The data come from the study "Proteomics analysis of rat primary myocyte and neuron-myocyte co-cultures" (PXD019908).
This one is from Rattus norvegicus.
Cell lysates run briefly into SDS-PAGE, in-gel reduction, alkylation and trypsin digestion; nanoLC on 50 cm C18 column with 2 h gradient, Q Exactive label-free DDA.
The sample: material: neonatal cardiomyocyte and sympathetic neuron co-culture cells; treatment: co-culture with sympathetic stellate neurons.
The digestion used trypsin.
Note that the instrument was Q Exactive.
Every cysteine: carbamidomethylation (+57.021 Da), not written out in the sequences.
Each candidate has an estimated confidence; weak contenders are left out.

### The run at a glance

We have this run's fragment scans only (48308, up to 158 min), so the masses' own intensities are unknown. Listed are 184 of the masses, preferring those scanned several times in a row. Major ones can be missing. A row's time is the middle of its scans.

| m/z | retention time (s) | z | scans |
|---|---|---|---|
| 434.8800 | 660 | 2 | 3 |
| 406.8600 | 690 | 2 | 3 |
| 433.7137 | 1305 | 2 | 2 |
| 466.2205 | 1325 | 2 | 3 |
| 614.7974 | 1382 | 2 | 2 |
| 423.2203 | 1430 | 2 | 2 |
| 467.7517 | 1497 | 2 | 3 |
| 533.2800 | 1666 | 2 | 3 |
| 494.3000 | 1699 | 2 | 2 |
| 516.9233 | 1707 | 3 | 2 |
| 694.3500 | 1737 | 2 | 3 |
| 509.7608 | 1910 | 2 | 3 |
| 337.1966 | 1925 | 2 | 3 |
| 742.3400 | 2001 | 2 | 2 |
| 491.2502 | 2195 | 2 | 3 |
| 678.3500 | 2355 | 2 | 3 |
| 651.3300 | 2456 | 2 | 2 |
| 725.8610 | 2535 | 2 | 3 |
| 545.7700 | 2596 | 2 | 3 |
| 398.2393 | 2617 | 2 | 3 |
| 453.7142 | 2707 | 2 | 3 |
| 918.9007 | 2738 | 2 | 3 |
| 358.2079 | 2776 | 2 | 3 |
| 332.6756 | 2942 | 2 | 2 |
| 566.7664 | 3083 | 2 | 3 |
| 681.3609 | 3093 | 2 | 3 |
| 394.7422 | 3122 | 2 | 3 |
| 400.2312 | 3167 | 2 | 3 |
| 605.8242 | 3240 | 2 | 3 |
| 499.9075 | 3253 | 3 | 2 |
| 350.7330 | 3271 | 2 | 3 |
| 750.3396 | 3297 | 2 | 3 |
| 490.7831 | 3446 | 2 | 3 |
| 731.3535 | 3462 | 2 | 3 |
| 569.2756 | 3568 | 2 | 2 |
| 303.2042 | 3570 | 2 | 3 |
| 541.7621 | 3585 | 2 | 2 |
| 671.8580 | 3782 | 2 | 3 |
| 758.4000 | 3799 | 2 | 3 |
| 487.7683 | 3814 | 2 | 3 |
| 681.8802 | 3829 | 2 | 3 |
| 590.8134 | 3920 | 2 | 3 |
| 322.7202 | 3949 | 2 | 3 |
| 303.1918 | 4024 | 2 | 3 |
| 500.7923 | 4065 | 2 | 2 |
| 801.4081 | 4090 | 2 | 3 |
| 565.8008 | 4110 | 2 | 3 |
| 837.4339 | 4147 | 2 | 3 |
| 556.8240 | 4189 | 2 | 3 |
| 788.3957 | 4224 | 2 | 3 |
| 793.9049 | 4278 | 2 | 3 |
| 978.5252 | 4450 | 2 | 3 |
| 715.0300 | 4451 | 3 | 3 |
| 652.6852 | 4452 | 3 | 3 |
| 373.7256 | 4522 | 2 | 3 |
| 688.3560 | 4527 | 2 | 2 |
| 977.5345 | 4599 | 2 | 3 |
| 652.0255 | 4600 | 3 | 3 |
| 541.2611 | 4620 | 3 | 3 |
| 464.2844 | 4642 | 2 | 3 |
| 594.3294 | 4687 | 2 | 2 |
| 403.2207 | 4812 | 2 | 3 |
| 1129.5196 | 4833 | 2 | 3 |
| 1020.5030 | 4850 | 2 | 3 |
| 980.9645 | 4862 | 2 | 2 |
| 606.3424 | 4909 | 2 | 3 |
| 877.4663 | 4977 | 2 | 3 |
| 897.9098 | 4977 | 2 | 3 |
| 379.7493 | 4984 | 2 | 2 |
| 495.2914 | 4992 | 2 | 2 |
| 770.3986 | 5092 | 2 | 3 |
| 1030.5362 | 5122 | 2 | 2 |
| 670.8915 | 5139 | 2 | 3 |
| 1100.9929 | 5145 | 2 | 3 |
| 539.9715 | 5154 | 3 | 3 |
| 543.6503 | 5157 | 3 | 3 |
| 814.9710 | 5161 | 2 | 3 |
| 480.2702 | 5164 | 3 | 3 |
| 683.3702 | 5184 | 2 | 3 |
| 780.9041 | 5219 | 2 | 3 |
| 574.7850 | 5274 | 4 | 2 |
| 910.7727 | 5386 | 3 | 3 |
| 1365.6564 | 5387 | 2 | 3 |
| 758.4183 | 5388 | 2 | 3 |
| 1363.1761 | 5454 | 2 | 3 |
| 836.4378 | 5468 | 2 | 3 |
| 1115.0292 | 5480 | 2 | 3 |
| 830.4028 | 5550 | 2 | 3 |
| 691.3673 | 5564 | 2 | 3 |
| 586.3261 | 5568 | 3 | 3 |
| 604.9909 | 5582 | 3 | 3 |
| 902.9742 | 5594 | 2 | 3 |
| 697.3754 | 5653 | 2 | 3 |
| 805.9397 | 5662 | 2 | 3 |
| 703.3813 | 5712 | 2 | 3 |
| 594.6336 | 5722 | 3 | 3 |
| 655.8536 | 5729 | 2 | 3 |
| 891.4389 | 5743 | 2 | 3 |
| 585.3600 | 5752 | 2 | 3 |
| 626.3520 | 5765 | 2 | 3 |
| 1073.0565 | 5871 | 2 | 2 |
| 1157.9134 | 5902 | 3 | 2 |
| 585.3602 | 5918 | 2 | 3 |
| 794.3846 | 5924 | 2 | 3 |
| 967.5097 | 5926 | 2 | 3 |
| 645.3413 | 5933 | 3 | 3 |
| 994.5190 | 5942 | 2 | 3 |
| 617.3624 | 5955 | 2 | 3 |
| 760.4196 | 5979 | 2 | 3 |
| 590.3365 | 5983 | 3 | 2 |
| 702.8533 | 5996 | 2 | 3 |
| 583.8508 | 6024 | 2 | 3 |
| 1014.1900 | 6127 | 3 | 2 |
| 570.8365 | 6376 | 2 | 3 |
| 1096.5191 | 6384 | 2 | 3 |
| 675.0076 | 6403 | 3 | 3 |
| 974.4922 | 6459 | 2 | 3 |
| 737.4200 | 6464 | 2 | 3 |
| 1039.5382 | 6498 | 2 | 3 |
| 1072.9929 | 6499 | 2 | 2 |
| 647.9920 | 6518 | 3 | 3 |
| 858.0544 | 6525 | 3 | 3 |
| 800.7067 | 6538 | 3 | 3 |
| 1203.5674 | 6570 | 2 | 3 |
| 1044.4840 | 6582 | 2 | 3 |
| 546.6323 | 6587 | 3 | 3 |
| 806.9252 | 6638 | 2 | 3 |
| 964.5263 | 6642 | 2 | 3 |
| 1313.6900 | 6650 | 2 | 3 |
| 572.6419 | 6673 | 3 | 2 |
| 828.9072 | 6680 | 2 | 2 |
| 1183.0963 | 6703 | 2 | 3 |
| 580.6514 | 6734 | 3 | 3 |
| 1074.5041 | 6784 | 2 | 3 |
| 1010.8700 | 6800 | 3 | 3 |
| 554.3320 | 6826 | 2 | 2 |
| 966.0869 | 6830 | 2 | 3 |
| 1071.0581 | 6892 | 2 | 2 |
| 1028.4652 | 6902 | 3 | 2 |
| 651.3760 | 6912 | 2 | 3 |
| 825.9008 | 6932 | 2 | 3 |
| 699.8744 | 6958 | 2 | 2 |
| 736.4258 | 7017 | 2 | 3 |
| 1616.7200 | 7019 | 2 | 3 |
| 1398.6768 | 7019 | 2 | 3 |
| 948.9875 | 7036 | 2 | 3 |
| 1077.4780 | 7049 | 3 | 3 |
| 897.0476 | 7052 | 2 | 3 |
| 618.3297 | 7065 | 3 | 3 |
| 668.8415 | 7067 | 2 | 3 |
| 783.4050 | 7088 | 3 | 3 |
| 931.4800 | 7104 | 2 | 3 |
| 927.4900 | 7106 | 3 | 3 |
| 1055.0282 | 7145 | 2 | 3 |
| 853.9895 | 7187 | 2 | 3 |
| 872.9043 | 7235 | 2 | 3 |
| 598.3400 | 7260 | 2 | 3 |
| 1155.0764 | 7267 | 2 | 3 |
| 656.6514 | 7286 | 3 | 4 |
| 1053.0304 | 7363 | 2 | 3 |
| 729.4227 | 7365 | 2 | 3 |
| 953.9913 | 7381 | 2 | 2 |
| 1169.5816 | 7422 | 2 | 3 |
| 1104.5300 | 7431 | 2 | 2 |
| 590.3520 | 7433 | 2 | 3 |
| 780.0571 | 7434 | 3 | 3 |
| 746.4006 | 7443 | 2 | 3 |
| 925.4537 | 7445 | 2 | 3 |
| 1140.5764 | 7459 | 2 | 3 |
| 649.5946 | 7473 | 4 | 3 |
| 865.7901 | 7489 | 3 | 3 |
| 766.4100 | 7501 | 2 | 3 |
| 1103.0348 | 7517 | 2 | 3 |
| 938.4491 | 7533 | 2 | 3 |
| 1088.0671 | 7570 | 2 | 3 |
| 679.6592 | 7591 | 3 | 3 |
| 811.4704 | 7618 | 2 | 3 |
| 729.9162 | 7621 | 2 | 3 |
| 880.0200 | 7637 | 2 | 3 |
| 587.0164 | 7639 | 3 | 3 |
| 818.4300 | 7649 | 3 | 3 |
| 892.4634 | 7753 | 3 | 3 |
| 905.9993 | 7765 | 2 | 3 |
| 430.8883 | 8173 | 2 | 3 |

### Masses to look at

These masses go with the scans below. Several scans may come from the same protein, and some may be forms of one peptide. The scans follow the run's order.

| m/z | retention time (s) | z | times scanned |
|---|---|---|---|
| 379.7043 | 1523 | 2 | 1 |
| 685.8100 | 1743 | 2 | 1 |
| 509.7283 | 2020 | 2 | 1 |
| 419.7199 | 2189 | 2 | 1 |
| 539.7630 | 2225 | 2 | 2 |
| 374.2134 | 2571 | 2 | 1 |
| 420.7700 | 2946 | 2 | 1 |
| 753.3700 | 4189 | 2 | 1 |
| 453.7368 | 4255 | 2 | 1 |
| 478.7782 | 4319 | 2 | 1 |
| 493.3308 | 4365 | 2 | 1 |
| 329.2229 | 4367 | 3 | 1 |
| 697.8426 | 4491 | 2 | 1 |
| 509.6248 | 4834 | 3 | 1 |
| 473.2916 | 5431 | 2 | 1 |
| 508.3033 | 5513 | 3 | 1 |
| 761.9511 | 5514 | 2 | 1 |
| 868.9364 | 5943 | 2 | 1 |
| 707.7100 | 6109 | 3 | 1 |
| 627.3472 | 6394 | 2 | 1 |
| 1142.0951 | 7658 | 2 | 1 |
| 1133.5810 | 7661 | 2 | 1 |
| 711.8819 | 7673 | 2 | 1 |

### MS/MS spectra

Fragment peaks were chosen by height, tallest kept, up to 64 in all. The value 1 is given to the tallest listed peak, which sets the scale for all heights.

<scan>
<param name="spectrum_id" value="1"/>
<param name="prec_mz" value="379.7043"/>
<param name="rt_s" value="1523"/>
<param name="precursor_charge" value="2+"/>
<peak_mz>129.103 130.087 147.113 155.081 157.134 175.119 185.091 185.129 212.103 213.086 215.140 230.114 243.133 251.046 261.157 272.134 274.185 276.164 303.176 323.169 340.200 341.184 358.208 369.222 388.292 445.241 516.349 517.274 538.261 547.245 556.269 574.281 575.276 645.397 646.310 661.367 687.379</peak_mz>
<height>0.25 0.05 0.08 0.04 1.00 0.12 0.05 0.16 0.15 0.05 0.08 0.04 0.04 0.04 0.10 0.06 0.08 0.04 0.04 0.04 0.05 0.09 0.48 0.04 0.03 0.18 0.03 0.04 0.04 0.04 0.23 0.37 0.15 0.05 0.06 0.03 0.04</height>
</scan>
Potential peptides:
1. AIESPNK (confident, 99%)
Interpreted peaks: y1-H2O = 129.103 | y1-NH3 = 130.087 | y1 = 147.113 | a2 = 157.134 | internal SP = 185.091 | b2 = 185.129 | internal PN = 212.103 | internal IE-CO = 215.140 | internal IE = 243.133 | y2 = 261.157 | y3-H2O = 340.200 | y3-NH3 = 341.184 | y3 = 358.208 | y4 = 445.241 | y5-H2O = 556.269 | y5 = 574.281 | y6 = 687.379

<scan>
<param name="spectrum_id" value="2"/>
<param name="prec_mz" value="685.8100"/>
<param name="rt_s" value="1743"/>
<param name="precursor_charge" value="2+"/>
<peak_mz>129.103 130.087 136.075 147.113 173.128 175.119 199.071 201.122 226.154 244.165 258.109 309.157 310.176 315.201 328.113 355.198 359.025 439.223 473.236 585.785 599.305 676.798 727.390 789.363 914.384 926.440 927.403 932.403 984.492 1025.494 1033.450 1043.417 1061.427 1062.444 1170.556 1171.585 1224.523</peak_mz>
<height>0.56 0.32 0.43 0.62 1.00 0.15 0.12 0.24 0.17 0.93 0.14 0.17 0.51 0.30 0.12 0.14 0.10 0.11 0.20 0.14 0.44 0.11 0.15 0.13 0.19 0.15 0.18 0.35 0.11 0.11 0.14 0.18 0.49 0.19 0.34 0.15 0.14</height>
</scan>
Potential peptides:
1. ESEVSREDEYK (probable, 90%)
Interpreted peaks: y1-H2O = 129.103 | y1-NH3 = 130.087 | immonium Y = 136.075 | y1 = 147.113 | b2-H2O = 199.071 | y2 = 310.176 | b3-H2O = 328.113 | y3 = 439.223 | p-H2O²⁺ = 676.798 | b8-H2O = 914.384 | y7 = 926.440 | b8 = 932.403 | y8 = 1025.494 | a9 = 1033.450 | b9-H2O = 1043.417 | b9 = 1061.427 | b10 = 1224.523

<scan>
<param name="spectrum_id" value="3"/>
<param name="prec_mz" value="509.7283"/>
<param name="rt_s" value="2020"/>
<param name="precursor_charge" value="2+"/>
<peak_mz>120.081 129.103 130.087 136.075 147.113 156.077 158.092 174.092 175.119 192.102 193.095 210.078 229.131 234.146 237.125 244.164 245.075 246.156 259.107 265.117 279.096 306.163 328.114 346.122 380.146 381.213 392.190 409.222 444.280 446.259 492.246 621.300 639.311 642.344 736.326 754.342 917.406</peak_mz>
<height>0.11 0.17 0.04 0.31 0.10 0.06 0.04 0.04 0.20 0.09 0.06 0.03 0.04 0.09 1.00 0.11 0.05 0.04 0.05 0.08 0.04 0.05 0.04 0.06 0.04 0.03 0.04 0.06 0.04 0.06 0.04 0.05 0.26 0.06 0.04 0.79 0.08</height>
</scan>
Potential peptides:
1. TYDETYAR (confident, 99%)
Interpreted peaks: immonium Y = 136.075 | y1-NH3 = 158.092 | y1 = 175.119 | y2-NH3 = 229.131 | a2 = 237.125 | internal DE = 245.075 | y2 = 246.156 | b2 = 265.117 | internal YD = 279.096 | internal DET-H2O = 328.114 | internal DET = 346.122 | b3 = 380.146 | y3-NH3 = 392.190 | y3 = 409.222 | y5-H2O = 621.300 | y5 = 639.311 | y6-H2O = 736.326 | y6 = 754.342 | y7 = 917.406

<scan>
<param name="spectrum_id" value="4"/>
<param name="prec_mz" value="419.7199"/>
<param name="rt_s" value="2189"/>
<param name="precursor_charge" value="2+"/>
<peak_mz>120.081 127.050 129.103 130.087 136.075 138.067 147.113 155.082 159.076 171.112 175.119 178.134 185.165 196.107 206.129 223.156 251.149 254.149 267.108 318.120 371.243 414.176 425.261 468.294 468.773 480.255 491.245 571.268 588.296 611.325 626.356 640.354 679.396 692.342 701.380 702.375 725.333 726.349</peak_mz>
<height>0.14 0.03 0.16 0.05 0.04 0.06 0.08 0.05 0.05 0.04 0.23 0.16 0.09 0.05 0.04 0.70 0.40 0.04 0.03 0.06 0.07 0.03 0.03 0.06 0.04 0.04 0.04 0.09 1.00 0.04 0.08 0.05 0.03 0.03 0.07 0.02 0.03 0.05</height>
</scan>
Potential peptides:
1. HLPGVCR (confident, 98%)
Interpreted peaks: internal PG = 155.082 | y1 = 175.119 | a2 = 223.156 | b2 = 251.149 | internal PGV = 254.149 | y2-NH3 = 318.120 | y4 = 491.245 | y5-NH3 = 571.268 | y5 = 588.296 | y6 = 701.380

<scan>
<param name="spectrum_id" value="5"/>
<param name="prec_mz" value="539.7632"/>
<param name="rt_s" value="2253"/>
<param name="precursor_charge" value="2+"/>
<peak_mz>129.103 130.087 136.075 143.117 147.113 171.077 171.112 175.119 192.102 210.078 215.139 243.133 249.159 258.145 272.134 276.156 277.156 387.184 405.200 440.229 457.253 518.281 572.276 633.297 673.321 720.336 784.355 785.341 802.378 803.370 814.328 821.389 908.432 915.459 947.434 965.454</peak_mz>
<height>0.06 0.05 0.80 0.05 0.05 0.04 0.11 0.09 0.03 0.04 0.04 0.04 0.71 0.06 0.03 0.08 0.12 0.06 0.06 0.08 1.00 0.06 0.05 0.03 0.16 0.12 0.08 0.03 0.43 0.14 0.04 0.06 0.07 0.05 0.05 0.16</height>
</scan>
Potential peptides:
1. LGSTSDIEEK (probable, 90%)
Interpreted peaks: y1-H2O = 129.103 | y1-NH3 = 130.087 | a2 = 143.117 | y1 = 147.113 | b2 = 171.112 | b3 = 258.145 | y2 = 276.156 | y3-H2O = 387.184 | y3 = 405.200 | y4 = 518.281 | y5 = 633.297 | y6 = 720.336 | b8 = 803.370 | y7 = 821.389 | y8 = 908.432 | y9-H2O = 947.434 | y9 = 965.454

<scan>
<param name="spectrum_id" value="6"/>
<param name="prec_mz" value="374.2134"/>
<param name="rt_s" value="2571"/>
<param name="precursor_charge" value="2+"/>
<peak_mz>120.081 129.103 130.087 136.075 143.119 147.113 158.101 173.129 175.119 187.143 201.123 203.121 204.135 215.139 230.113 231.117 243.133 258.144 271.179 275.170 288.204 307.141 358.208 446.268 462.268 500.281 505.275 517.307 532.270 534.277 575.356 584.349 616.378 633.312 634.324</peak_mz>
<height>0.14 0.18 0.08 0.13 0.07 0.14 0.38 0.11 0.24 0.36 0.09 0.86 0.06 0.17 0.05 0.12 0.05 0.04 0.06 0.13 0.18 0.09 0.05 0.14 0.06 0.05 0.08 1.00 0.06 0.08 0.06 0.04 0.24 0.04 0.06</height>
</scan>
Potential peptides:
1. MVAASIR (confident, 99%)
Interpreted peaks: internal SI-CO = 173.129 | y1 = 175.119 | internal SI = 201.123 | a2 = 203.121 | internal AAS = 230.113 | b2 = 231.117 | y2-NH3 = 271.179 | y2 = 288.204 | y3-NH3 = 358.208 | y4 = 446.268 | y5-NH3 = 500.281 | y5 = 517.307 | y6 = 616.378

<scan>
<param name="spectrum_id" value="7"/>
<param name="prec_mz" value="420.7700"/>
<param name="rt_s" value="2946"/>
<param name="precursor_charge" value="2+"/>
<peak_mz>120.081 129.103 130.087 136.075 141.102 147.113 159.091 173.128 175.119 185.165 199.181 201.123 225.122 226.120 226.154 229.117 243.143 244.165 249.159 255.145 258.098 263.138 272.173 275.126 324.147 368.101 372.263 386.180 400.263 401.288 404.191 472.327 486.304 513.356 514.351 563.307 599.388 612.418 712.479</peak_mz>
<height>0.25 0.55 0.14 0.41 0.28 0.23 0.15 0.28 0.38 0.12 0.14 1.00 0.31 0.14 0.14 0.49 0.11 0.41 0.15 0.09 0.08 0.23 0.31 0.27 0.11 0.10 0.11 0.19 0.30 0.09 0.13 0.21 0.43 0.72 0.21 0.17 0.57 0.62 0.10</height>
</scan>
Potential peptides:
1. DLVLKPR (confident, 98%)
Interpreted peaks: y1 = 175.119 | a2 = 201.123 | b2 = 229.117 | y2-NH3 = 255.145 | y2 = 272.173 | y3 = 400.263 | y4 = 513.356 | y5 = 612.418

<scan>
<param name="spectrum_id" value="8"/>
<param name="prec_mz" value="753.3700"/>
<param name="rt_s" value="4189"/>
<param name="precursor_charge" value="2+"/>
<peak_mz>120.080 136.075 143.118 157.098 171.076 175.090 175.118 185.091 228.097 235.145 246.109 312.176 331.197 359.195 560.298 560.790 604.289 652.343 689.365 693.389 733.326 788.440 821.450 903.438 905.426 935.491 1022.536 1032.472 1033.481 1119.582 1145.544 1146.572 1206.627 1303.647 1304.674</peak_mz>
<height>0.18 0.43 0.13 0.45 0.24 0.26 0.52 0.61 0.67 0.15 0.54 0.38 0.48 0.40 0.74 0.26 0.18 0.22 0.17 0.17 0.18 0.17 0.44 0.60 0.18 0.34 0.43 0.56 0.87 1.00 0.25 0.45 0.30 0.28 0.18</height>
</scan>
Potential peptides:
1. MAPSPSNGAELLYR (confident, 99%)
Interpreted peaks: immonium Y = 136.075 | a2 = 175.090 | y1 = 175.118 | y10²⁺ = 560.298 | y12²⁺ = 652.343 | y5 = 693.389 | y7 = 821.450 | y8 = 935.491 | y9 = 1022.536 | y10 = 1119.582 | y11 = 1206.627 | y12 = 1303.647

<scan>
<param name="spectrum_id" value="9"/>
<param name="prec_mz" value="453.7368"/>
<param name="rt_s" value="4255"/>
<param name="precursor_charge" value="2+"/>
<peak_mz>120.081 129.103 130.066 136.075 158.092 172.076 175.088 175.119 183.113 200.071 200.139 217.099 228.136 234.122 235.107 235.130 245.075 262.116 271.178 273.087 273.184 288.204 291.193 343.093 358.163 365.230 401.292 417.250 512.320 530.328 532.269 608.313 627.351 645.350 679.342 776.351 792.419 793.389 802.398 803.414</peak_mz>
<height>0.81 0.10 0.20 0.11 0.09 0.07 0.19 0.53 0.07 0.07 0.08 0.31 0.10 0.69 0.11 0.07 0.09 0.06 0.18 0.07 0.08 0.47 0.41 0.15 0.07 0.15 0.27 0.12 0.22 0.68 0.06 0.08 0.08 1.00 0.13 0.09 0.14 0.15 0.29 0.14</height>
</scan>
Potential peptides:
1. NFDEILR (probable, 90%)
Interpreted peaks: immonium F = 120.081 | y1-NH3 = 158.092 | y1 = 175.119 | a2 = 234.122 | internal DE = 245.075 | b2 = 262.116 | y2-NH3 = 271.178 | y2 = 288.204 | y3 = 401.292 | y4-H2O = 512.320 | y4 = 530.328 | y5-H2O = 627.351 | y5 = 645.350 | y6 = 792.419

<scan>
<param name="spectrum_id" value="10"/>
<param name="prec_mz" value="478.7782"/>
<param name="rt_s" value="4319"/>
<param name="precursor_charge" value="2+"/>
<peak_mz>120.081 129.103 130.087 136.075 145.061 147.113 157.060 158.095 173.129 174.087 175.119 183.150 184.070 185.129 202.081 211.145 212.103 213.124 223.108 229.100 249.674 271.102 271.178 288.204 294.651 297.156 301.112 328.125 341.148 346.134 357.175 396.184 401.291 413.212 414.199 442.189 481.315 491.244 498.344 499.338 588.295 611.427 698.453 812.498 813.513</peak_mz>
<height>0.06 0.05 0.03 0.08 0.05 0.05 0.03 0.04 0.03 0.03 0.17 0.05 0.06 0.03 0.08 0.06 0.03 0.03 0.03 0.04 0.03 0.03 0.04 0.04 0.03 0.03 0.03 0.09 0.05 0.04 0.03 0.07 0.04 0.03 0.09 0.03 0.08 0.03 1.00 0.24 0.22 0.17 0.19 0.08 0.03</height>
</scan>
Potential peptides:
1. GSNSLPLLR (confident, 99%)
Interpreted peaks: b2 = 145.061 | y1-NH3 = 158.095 | internal SN-CO = 174.087 | y1 = 175.119 | internal LP-CO = 183.150 | internal SN-H2O = 184.070 | internal SN = 202.081 | internal LP = 211.145 | y4²⁺ = 249.674 | y2-NH3 = 271.178 | y2 = 288.204 | b4-H2O = 328.125 | b4 = 346.134 | y3 = 401.291 | b5-NH3 = 442.189 | y4-NH3 = 481.315 | y4 = 498.344 | y5 = 611.427 | y6 = 698.453 | y7 = 812.498

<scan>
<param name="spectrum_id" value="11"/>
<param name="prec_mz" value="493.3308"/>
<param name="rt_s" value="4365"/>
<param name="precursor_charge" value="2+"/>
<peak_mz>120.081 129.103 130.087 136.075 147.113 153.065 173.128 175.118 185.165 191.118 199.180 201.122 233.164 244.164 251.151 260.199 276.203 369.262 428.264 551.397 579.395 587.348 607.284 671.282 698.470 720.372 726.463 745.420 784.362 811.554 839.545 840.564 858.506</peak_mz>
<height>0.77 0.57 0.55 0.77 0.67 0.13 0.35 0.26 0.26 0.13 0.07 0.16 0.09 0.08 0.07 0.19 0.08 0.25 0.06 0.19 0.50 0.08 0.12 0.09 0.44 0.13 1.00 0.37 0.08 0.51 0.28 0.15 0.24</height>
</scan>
Potential peptides:
1. VIRPIFLK (likely, 80%)
2. VIRPLFLK (unlikely, 15%)
Interpreted peaks for the first candidate: immonium F = 120.081 | y1-H2O = 129.103 | y1-NH3 = 130.087 | y1 = 147.113 | a2 = 185.165 | y2 = 260.199 | b3 = 369.262 | b5 = 579.395 | a6 = 698.470 | b6 = 726.463 | a7 = 811.554 | b7 = 839.545

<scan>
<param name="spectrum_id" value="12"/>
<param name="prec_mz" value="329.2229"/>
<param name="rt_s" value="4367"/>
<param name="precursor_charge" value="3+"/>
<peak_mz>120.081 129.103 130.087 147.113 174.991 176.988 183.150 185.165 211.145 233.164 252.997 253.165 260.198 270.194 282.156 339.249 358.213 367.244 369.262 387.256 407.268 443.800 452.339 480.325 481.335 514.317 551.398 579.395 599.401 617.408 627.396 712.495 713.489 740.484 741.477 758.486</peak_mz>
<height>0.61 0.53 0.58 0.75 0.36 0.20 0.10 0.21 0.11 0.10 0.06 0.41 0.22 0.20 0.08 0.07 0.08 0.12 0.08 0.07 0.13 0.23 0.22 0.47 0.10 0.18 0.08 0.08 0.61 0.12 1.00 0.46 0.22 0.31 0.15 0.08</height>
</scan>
Potential peptides:
1. VIRPIFLK (probable, 85%)
2. VIRPLFLK (unlikely, 15%)
Interpreted peaks for the first candidate: immonium F = 120.081 | y1-H2O = 129.103 | y1-NH3 = 130.087 | y1 = 147.113 | a2 = 185.165 | y2 = 260.198 | internal PIF = 358.213 | internal IRP = 367.244 | b3 = 369.262 | y6²⁺ = 387.256 | y3 = 407.268 | y7²⁺ = 443.800 | internal RPIF = 514.317 | b5 = 579.395 | y5 = 617.408

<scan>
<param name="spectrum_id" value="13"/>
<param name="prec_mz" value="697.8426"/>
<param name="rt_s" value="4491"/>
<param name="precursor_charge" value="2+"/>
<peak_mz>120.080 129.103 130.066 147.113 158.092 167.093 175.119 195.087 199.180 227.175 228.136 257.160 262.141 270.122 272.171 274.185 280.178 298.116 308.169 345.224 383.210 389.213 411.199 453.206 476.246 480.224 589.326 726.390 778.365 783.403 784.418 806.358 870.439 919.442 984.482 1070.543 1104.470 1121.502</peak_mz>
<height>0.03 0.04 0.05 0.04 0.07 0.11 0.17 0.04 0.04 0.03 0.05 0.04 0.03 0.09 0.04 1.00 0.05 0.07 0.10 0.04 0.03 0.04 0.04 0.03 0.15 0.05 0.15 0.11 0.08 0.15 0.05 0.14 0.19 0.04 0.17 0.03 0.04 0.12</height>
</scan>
Potential peptides:
1. (pyro)-QWLNSGHISDVR (confident, 99%)
Interpreted peaks: y1-NH3 = 158.092 | internal GH-CO = 167.093 | y1 = 175.119 | internal GH = 195.087 | y2-NH3 = 257.160 | a2 = 270.122 | y2 = 274.185 | b2 = 298.116 | internal GHI = 308.169 | a3 = 383.210 | y3 = 389.213 | b3 = 411.199 | internal HISD = 453.206 | y4 = 476.246 | y5 = 589.326 | y6 = 726.390 | a7 = 778.365 | y7 = 783.403 | b7 = 806.358 | y8 = 870.439 | b8 = 919.442 | y9 = 984.482 | b10-NH3 = 1104.470 | b10 = 1121.502

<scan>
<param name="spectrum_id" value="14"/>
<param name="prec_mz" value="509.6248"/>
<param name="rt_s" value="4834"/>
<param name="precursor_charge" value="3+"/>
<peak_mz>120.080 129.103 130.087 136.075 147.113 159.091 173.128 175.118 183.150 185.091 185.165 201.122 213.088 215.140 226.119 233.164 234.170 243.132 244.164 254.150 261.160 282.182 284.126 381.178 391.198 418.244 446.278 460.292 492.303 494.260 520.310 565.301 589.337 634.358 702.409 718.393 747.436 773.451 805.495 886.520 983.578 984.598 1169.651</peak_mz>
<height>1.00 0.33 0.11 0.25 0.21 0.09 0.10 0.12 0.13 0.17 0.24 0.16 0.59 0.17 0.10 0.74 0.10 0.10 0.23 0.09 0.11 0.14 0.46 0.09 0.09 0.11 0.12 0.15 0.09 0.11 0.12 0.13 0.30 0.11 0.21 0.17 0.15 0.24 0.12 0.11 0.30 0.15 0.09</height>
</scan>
Potential peptides:
1. LFPDAPLALEANKK (confident, 99%)
Interpreted peaks: immonium F = 120.080 | y1-H2O = 129.103 | y1-NH3 = 130.087 | y1 = 147.113 | internal PD-CO = 185.091 | internal PD = 213.088 | internal LE-CO = 215.140 | a2 = 233.164 | internal LE = 243.132 | b2 = 261.160 | internal APL = 282.182 | internal PDA = 284.126 | internal PDAP = 381.178 | y4 = 460.292 | y9²⁺ = 492.303 | internal PDAPL = 494.260 | internal PDAPLA = 565.301 | y5 = 589.337 | y6 = 702.409 | y7 = 773.451 | y8 = 886.520 | y9 = 983.578 | y11 = 1169.651

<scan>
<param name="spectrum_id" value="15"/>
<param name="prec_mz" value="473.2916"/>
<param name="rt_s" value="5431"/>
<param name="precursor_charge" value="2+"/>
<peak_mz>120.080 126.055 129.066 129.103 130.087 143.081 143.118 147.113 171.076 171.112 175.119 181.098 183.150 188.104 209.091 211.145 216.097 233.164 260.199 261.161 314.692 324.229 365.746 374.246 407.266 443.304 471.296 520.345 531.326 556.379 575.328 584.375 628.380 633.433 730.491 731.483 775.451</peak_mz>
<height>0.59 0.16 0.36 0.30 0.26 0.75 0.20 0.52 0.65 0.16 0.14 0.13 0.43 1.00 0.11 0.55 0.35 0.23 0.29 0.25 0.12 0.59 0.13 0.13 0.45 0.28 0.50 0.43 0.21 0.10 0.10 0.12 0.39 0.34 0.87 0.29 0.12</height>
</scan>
Potential peptides:
1. NTPLLFLK (confident, 99%)
Interpreted peaks: immonium F = 120.080 | y1-H2O = 129.103 | y1-NH3 = 130.087 | y1 = 147.113 | internal PL-CO = 183.150 | a2 = 188.104 | internal PL = 211.145 | b2 = 216.097 | internal LF-CO = 233.164 | y2 = 260.199 | internal LF = 261.161 | internal PLL = 324.229 | y6²⁺ = 365.746 | internal LLF = 374.246 | y3 = 407.266 | internal PLLF = 471.296 | y4 = 520.345 | y5 = 633.433 | y6 = 730.491

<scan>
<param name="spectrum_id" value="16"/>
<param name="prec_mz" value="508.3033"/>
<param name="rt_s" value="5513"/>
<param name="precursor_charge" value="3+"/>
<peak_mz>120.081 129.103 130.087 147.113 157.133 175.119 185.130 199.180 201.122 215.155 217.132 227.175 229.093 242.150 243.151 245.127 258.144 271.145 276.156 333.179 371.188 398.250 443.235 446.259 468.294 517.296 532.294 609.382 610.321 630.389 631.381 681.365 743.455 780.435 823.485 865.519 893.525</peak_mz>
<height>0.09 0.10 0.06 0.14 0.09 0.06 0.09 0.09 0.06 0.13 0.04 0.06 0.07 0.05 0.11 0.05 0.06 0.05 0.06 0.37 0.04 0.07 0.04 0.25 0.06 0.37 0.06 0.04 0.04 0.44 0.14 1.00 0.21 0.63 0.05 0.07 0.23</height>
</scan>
Potential peptides:
1. AGLRPADVILAIGEK (confident, 99%)
Interpreted peaks: y1-H2O = 129.103 | y1-NH3 = 130.087 | y1 = 147.113 | internal LA-CO = 157.133 | internal LA = 185.130 | internal IL-CO = 199.180 | internal IL = 227.175 | b3 = 242.150 | y2-H2O = 258.144 | y2 = 276.156 | y3 = 333.179 | b4 = 398.250 | y4 = 446.259 | y5 = 517.296 | y6 = 630.389 | b7 = 681.365 | y7 = 743.455 | b8 = 780.435 | b9 = 893.525

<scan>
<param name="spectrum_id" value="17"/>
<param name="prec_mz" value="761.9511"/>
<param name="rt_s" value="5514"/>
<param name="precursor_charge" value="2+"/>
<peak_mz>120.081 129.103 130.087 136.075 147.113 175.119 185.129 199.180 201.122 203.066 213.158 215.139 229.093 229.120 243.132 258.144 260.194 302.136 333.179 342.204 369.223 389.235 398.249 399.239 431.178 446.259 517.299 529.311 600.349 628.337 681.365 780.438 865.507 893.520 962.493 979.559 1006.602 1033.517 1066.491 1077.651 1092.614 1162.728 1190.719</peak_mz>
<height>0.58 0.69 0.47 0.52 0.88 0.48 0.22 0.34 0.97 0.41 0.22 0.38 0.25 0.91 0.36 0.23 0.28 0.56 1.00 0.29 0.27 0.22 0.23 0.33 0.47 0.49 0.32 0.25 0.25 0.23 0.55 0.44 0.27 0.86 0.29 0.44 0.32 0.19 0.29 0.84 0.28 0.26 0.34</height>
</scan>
The same neutral mass as scan 16, in a different charge state and at about the same time. Recurring here: scan 16's b4, b7, b8, b9, y1, y3, y4 and y5.
Potential peptides:
1. AGLRPADVILAIGEK (confident, 99%)
Interpreted peaks: y1-H2O = 129.103 | y1-NH3 = 130.087 | y1 = 147.113 | y2-H2O = 258.144 | y3 = 333.179 | b4 = 398.249 | y4 = 446.259 | y5 = 517.299 | b7 = 681.365 | b8 = 780.438 | b9 = 893.520 | b10 = 1006.602 | b11 = 1077.651 | a12 = 1162.728 | b12 = 1190.719

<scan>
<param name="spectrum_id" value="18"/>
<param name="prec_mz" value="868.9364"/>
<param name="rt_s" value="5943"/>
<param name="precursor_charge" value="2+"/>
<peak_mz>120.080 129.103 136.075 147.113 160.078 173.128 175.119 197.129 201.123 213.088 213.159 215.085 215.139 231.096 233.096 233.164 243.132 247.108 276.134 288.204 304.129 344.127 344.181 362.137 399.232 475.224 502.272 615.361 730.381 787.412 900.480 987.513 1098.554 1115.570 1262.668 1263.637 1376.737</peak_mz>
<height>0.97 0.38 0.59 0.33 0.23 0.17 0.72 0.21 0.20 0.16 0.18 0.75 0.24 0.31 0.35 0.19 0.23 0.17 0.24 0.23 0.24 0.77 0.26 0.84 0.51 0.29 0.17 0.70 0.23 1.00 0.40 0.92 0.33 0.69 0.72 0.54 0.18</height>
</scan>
Potential peptides:
1. MTELFQSLGDLNNVR (confident, 99%)
Interpreted peaks: immonium F = 120.080 | internal SL-CO = 173.128 | y1 = 175.119 | internal SL = 201.123 | internal TE-H2O = 213.088 | b2-H2O = 215.085 | internal EL-CO = 215.139 | internal TE = 231.096 | b2 = 233.096 | internal EL = 243.132 | internal FQ = 276.134 | b3-H2O = 344.127 | internal TEL = 344.181 | b3 = 362.137 | b4 = 475.224 | y4 = 502.272 | y5 = 615.361 | y6 = 730.381 | y7 = 787.412 | y8 = 900.480 | y9 = 987.513 | y10-NH3 = 1098.554 | y10 = 1115.570 | y11 = 1262.668

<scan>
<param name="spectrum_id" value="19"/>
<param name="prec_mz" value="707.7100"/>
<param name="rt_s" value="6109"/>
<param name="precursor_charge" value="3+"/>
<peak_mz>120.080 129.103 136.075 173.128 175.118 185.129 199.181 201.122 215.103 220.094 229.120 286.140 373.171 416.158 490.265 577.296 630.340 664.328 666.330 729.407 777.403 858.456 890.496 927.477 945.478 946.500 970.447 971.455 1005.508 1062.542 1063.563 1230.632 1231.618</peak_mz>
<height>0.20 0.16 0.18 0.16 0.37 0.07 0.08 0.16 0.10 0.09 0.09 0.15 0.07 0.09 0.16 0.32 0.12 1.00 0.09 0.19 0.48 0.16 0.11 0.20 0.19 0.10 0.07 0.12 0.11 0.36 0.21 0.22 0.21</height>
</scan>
Potential peptides: unidentified

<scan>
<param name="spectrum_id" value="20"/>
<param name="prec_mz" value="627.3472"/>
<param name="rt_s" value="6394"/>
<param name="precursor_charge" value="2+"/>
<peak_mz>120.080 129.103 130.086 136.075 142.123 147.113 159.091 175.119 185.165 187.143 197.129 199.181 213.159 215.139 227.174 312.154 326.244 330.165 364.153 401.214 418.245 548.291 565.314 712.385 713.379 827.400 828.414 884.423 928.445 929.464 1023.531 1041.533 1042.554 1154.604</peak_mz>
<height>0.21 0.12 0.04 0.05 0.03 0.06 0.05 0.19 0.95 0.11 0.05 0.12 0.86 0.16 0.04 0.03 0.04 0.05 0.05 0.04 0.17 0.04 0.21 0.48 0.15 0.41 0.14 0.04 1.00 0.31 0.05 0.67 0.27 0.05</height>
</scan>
Potential peptides:
1. VLITDFFGSVR (confident, 99%)
Interpreted peaks: immonium F = 120.080 | y1 = 175.119 | a2 = 185.165 | internal IT-CO = 187.143 | internal IT-H2O = 197.129 | internal LI-CO = 199.181 | b2 = 213.159 | internal IT = 215.139 | internal LI = 227.174 | internal ITD-H2O = 312.154 | b3 = 326.244 | internal ITD = 330.165 | y4-NH3 = 401.214 | y4 = 418.245 | y5-NH3 = 548.291 | y5 = 565.314 | y6 = 712.385 | y7 = 827.400 | y8 = 928.445 | y9-H2O = 1023.531 | y9 = 1041.533 | y10 = 1154.604

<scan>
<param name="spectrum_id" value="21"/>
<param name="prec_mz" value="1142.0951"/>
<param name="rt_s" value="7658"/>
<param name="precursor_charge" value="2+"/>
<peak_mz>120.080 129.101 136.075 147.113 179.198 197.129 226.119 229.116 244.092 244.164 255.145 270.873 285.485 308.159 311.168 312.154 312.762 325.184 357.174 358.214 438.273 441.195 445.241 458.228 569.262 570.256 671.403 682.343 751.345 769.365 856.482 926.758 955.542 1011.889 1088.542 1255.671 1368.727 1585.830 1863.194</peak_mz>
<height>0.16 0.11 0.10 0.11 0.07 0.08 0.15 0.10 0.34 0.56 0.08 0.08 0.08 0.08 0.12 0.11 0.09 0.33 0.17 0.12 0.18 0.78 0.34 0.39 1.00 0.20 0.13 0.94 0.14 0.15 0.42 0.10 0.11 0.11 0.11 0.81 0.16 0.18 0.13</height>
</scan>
Potential peptides:
1. QTLDQLSEIGQDVGQLLSNPK (confident, 99%)
Interpreted peaks: y1-H2O = 129.101 | y1 = 147.113 | internal LD = 229.116 | internal DQ = 244.092 | y2 = 244.164 | b3-H2O = 325.184 | internal LDQ = 357.174 | y3 = 358.214 | b4-NH3 = 441.195 | y4 = 445.241 | b4 = 458.228 | b5-NH3 = 569.262 | y6 = 671.403 | b6-NH3 = 682.343 | b7-NH3 = 769.365 | y8 = 856.482 | y9 = 955.542 | y12 = 1255.671 | y13 = 1368.727

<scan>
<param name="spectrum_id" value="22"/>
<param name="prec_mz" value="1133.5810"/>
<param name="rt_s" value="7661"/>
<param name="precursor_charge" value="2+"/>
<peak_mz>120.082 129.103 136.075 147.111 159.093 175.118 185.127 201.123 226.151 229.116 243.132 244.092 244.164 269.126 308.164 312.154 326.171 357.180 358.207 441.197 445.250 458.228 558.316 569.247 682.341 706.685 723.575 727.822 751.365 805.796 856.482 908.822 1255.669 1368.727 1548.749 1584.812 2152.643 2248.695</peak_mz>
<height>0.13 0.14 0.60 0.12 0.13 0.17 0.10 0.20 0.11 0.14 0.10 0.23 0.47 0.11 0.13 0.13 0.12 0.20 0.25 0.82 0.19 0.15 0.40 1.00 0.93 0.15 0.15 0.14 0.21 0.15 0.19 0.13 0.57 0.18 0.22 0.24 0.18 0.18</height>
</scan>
Relative to scan 21, this peptide measures about 17.03 Da lighter. Shared peaks include scan 21's y1, y2, y3, y8, y12 and y13. Shifted by that mass: scan 21's b4 to 441.197.
Potential peptides:
1. (pyro)-QTLDQLSEIGQDVGQLLSNPK (confident, 99%)
Interpreted peaks: y1-H2O = 129.103 | y1 = 147.111 | internal LS = 201.123 | y2-H2O = 226.151 | internal LD = 229.116 | internal EI = 243.132 | internal DQ = 244.092 | y2 = 244.164 | b3-H2O = 308.164 | b3 = 326.171 | y3 = 358.207 | b4 = 441.197 | y5 = 558.316 | b5 = 569.247 | b6 = 682.341 | b7-H2O = 751.365 | y8 = 856.482 | y12 = 1255.669 | y13 = 1368.727 | y15 = 1584.812

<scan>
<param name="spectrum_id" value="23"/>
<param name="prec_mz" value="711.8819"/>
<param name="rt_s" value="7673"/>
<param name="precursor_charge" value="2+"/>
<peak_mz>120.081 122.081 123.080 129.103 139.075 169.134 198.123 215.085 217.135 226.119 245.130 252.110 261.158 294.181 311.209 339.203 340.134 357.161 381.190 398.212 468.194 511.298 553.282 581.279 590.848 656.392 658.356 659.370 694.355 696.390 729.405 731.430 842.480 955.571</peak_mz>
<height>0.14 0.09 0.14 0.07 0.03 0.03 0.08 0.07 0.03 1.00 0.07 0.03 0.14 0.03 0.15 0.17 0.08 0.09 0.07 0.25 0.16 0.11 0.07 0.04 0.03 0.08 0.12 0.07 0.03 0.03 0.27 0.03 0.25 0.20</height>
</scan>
Potential peptides:
1. CVPQ(-nh3)IIAFLHNK (possible, 60%)
2. anything else (possible, 40%)
Interpreted peaks: immonium F = 120.081 | y1-H2O = 129.103 | internal HN = 252.110 | y2 = 261.158 | b3 = 357.161 | y3-NH3 = 381.190 | y3 = 398.212 | b4 = 468.194 | y4 = 511.298 | a5 = 553.282 | b5 = 581.279 | y5 = 658.356 | b6 = 694.355 | y6 = 729.405 | y7 = 842.480 | y8 = 955.571

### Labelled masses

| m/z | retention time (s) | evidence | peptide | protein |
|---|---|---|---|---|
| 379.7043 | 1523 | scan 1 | AIESPNK | Reep5 (or a close relative) |
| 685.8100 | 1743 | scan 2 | ESEVSREDEYK | Ppp1r12a |
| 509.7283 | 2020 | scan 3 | TYDETYAR | Ppp1r12a |
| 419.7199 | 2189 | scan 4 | HLPGVCR | Pgam5 |
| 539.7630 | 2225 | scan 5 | LGSTSDIEEK | Ppp1r12a |
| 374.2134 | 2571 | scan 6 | MVAASIR | Blmh |
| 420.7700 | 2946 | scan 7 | DLVLKPR | Ufl1 |
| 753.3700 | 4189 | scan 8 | MAPSPSNGAELLYR | Reep5 |
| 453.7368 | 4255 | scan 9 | NFDEILR | - |
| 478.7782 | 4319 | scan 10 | GSNSLPLLR | Tmem33 |
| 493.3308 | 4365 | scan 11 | VIRPIFLK (I or L uncertain) | Reep5 (or a close relative) |
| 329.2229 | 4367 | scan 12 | VIRPIFLK | Reep5 (or a close relative) |
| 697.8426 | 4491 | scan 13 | (pyro)-QWLNSGHISDVR | Ppp1r12a |
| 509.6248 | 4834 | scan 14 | LFPDAPLALEANKK | Ilf3 |
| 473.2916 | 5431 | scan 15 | NTPLLFLK | Ufl1 |
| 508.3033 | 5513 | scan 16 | AGLRPADVILAIGEK | Htra2 |
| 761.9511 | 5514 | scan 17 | AGLRPADVILAIGEK | Htra2 |
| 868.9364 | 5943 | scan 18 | MTELFQSLGDLNNVR | Utrn |
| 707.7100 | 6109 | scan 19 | no label | - |
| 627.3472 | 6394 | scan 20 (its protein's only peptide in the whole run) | VLITDFFGSVR | Pigk (rests on one peptide) |
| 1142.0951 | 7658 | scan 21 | QTLDQLSEIGQDVGQLLSNPK | Utrn |
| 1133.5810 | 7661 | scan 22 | (pyro)-QTLDQLSEIGQDVGQLLSNPK | Utrn |
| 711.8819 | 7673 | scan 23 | CVPQ(-nh3)IIAFLHNK (uncertain) | Ufl1, if the peptide is right |

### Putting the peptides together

- Scans 1, 8, 11 and 12: 3 peptides of Receptor expression-enhancing protein 5 (Reep5, B2RZ37). These scans cover residues 74-80, 125-138 and 140-147 of its 189 residues. 2 of the peptides could also come from a close relative.
- Scans 2, 3, 5 and 13: 4 peptides of Protein phosphatase 1 regulatory subunit 12A (Ppp1r12a, Q10728). These scans cover residues 183-194, 505-514, 746-756 and 762-769 of its 1032 residues.
- Scans 7 and 15: 2 peptides of E3 UFM1-protein ligase 1 (Ufl1, B2GV24). These scans cover residues 290-297 and 780-786 of its 793 residues. Scan 23 may belong here too.
- Scans 18, 21 and 22: 2 peptides of Utrophin (Utrn, G3V7L1). These scans cover residues 585-605 and 2832-2846 of its 3419 residues.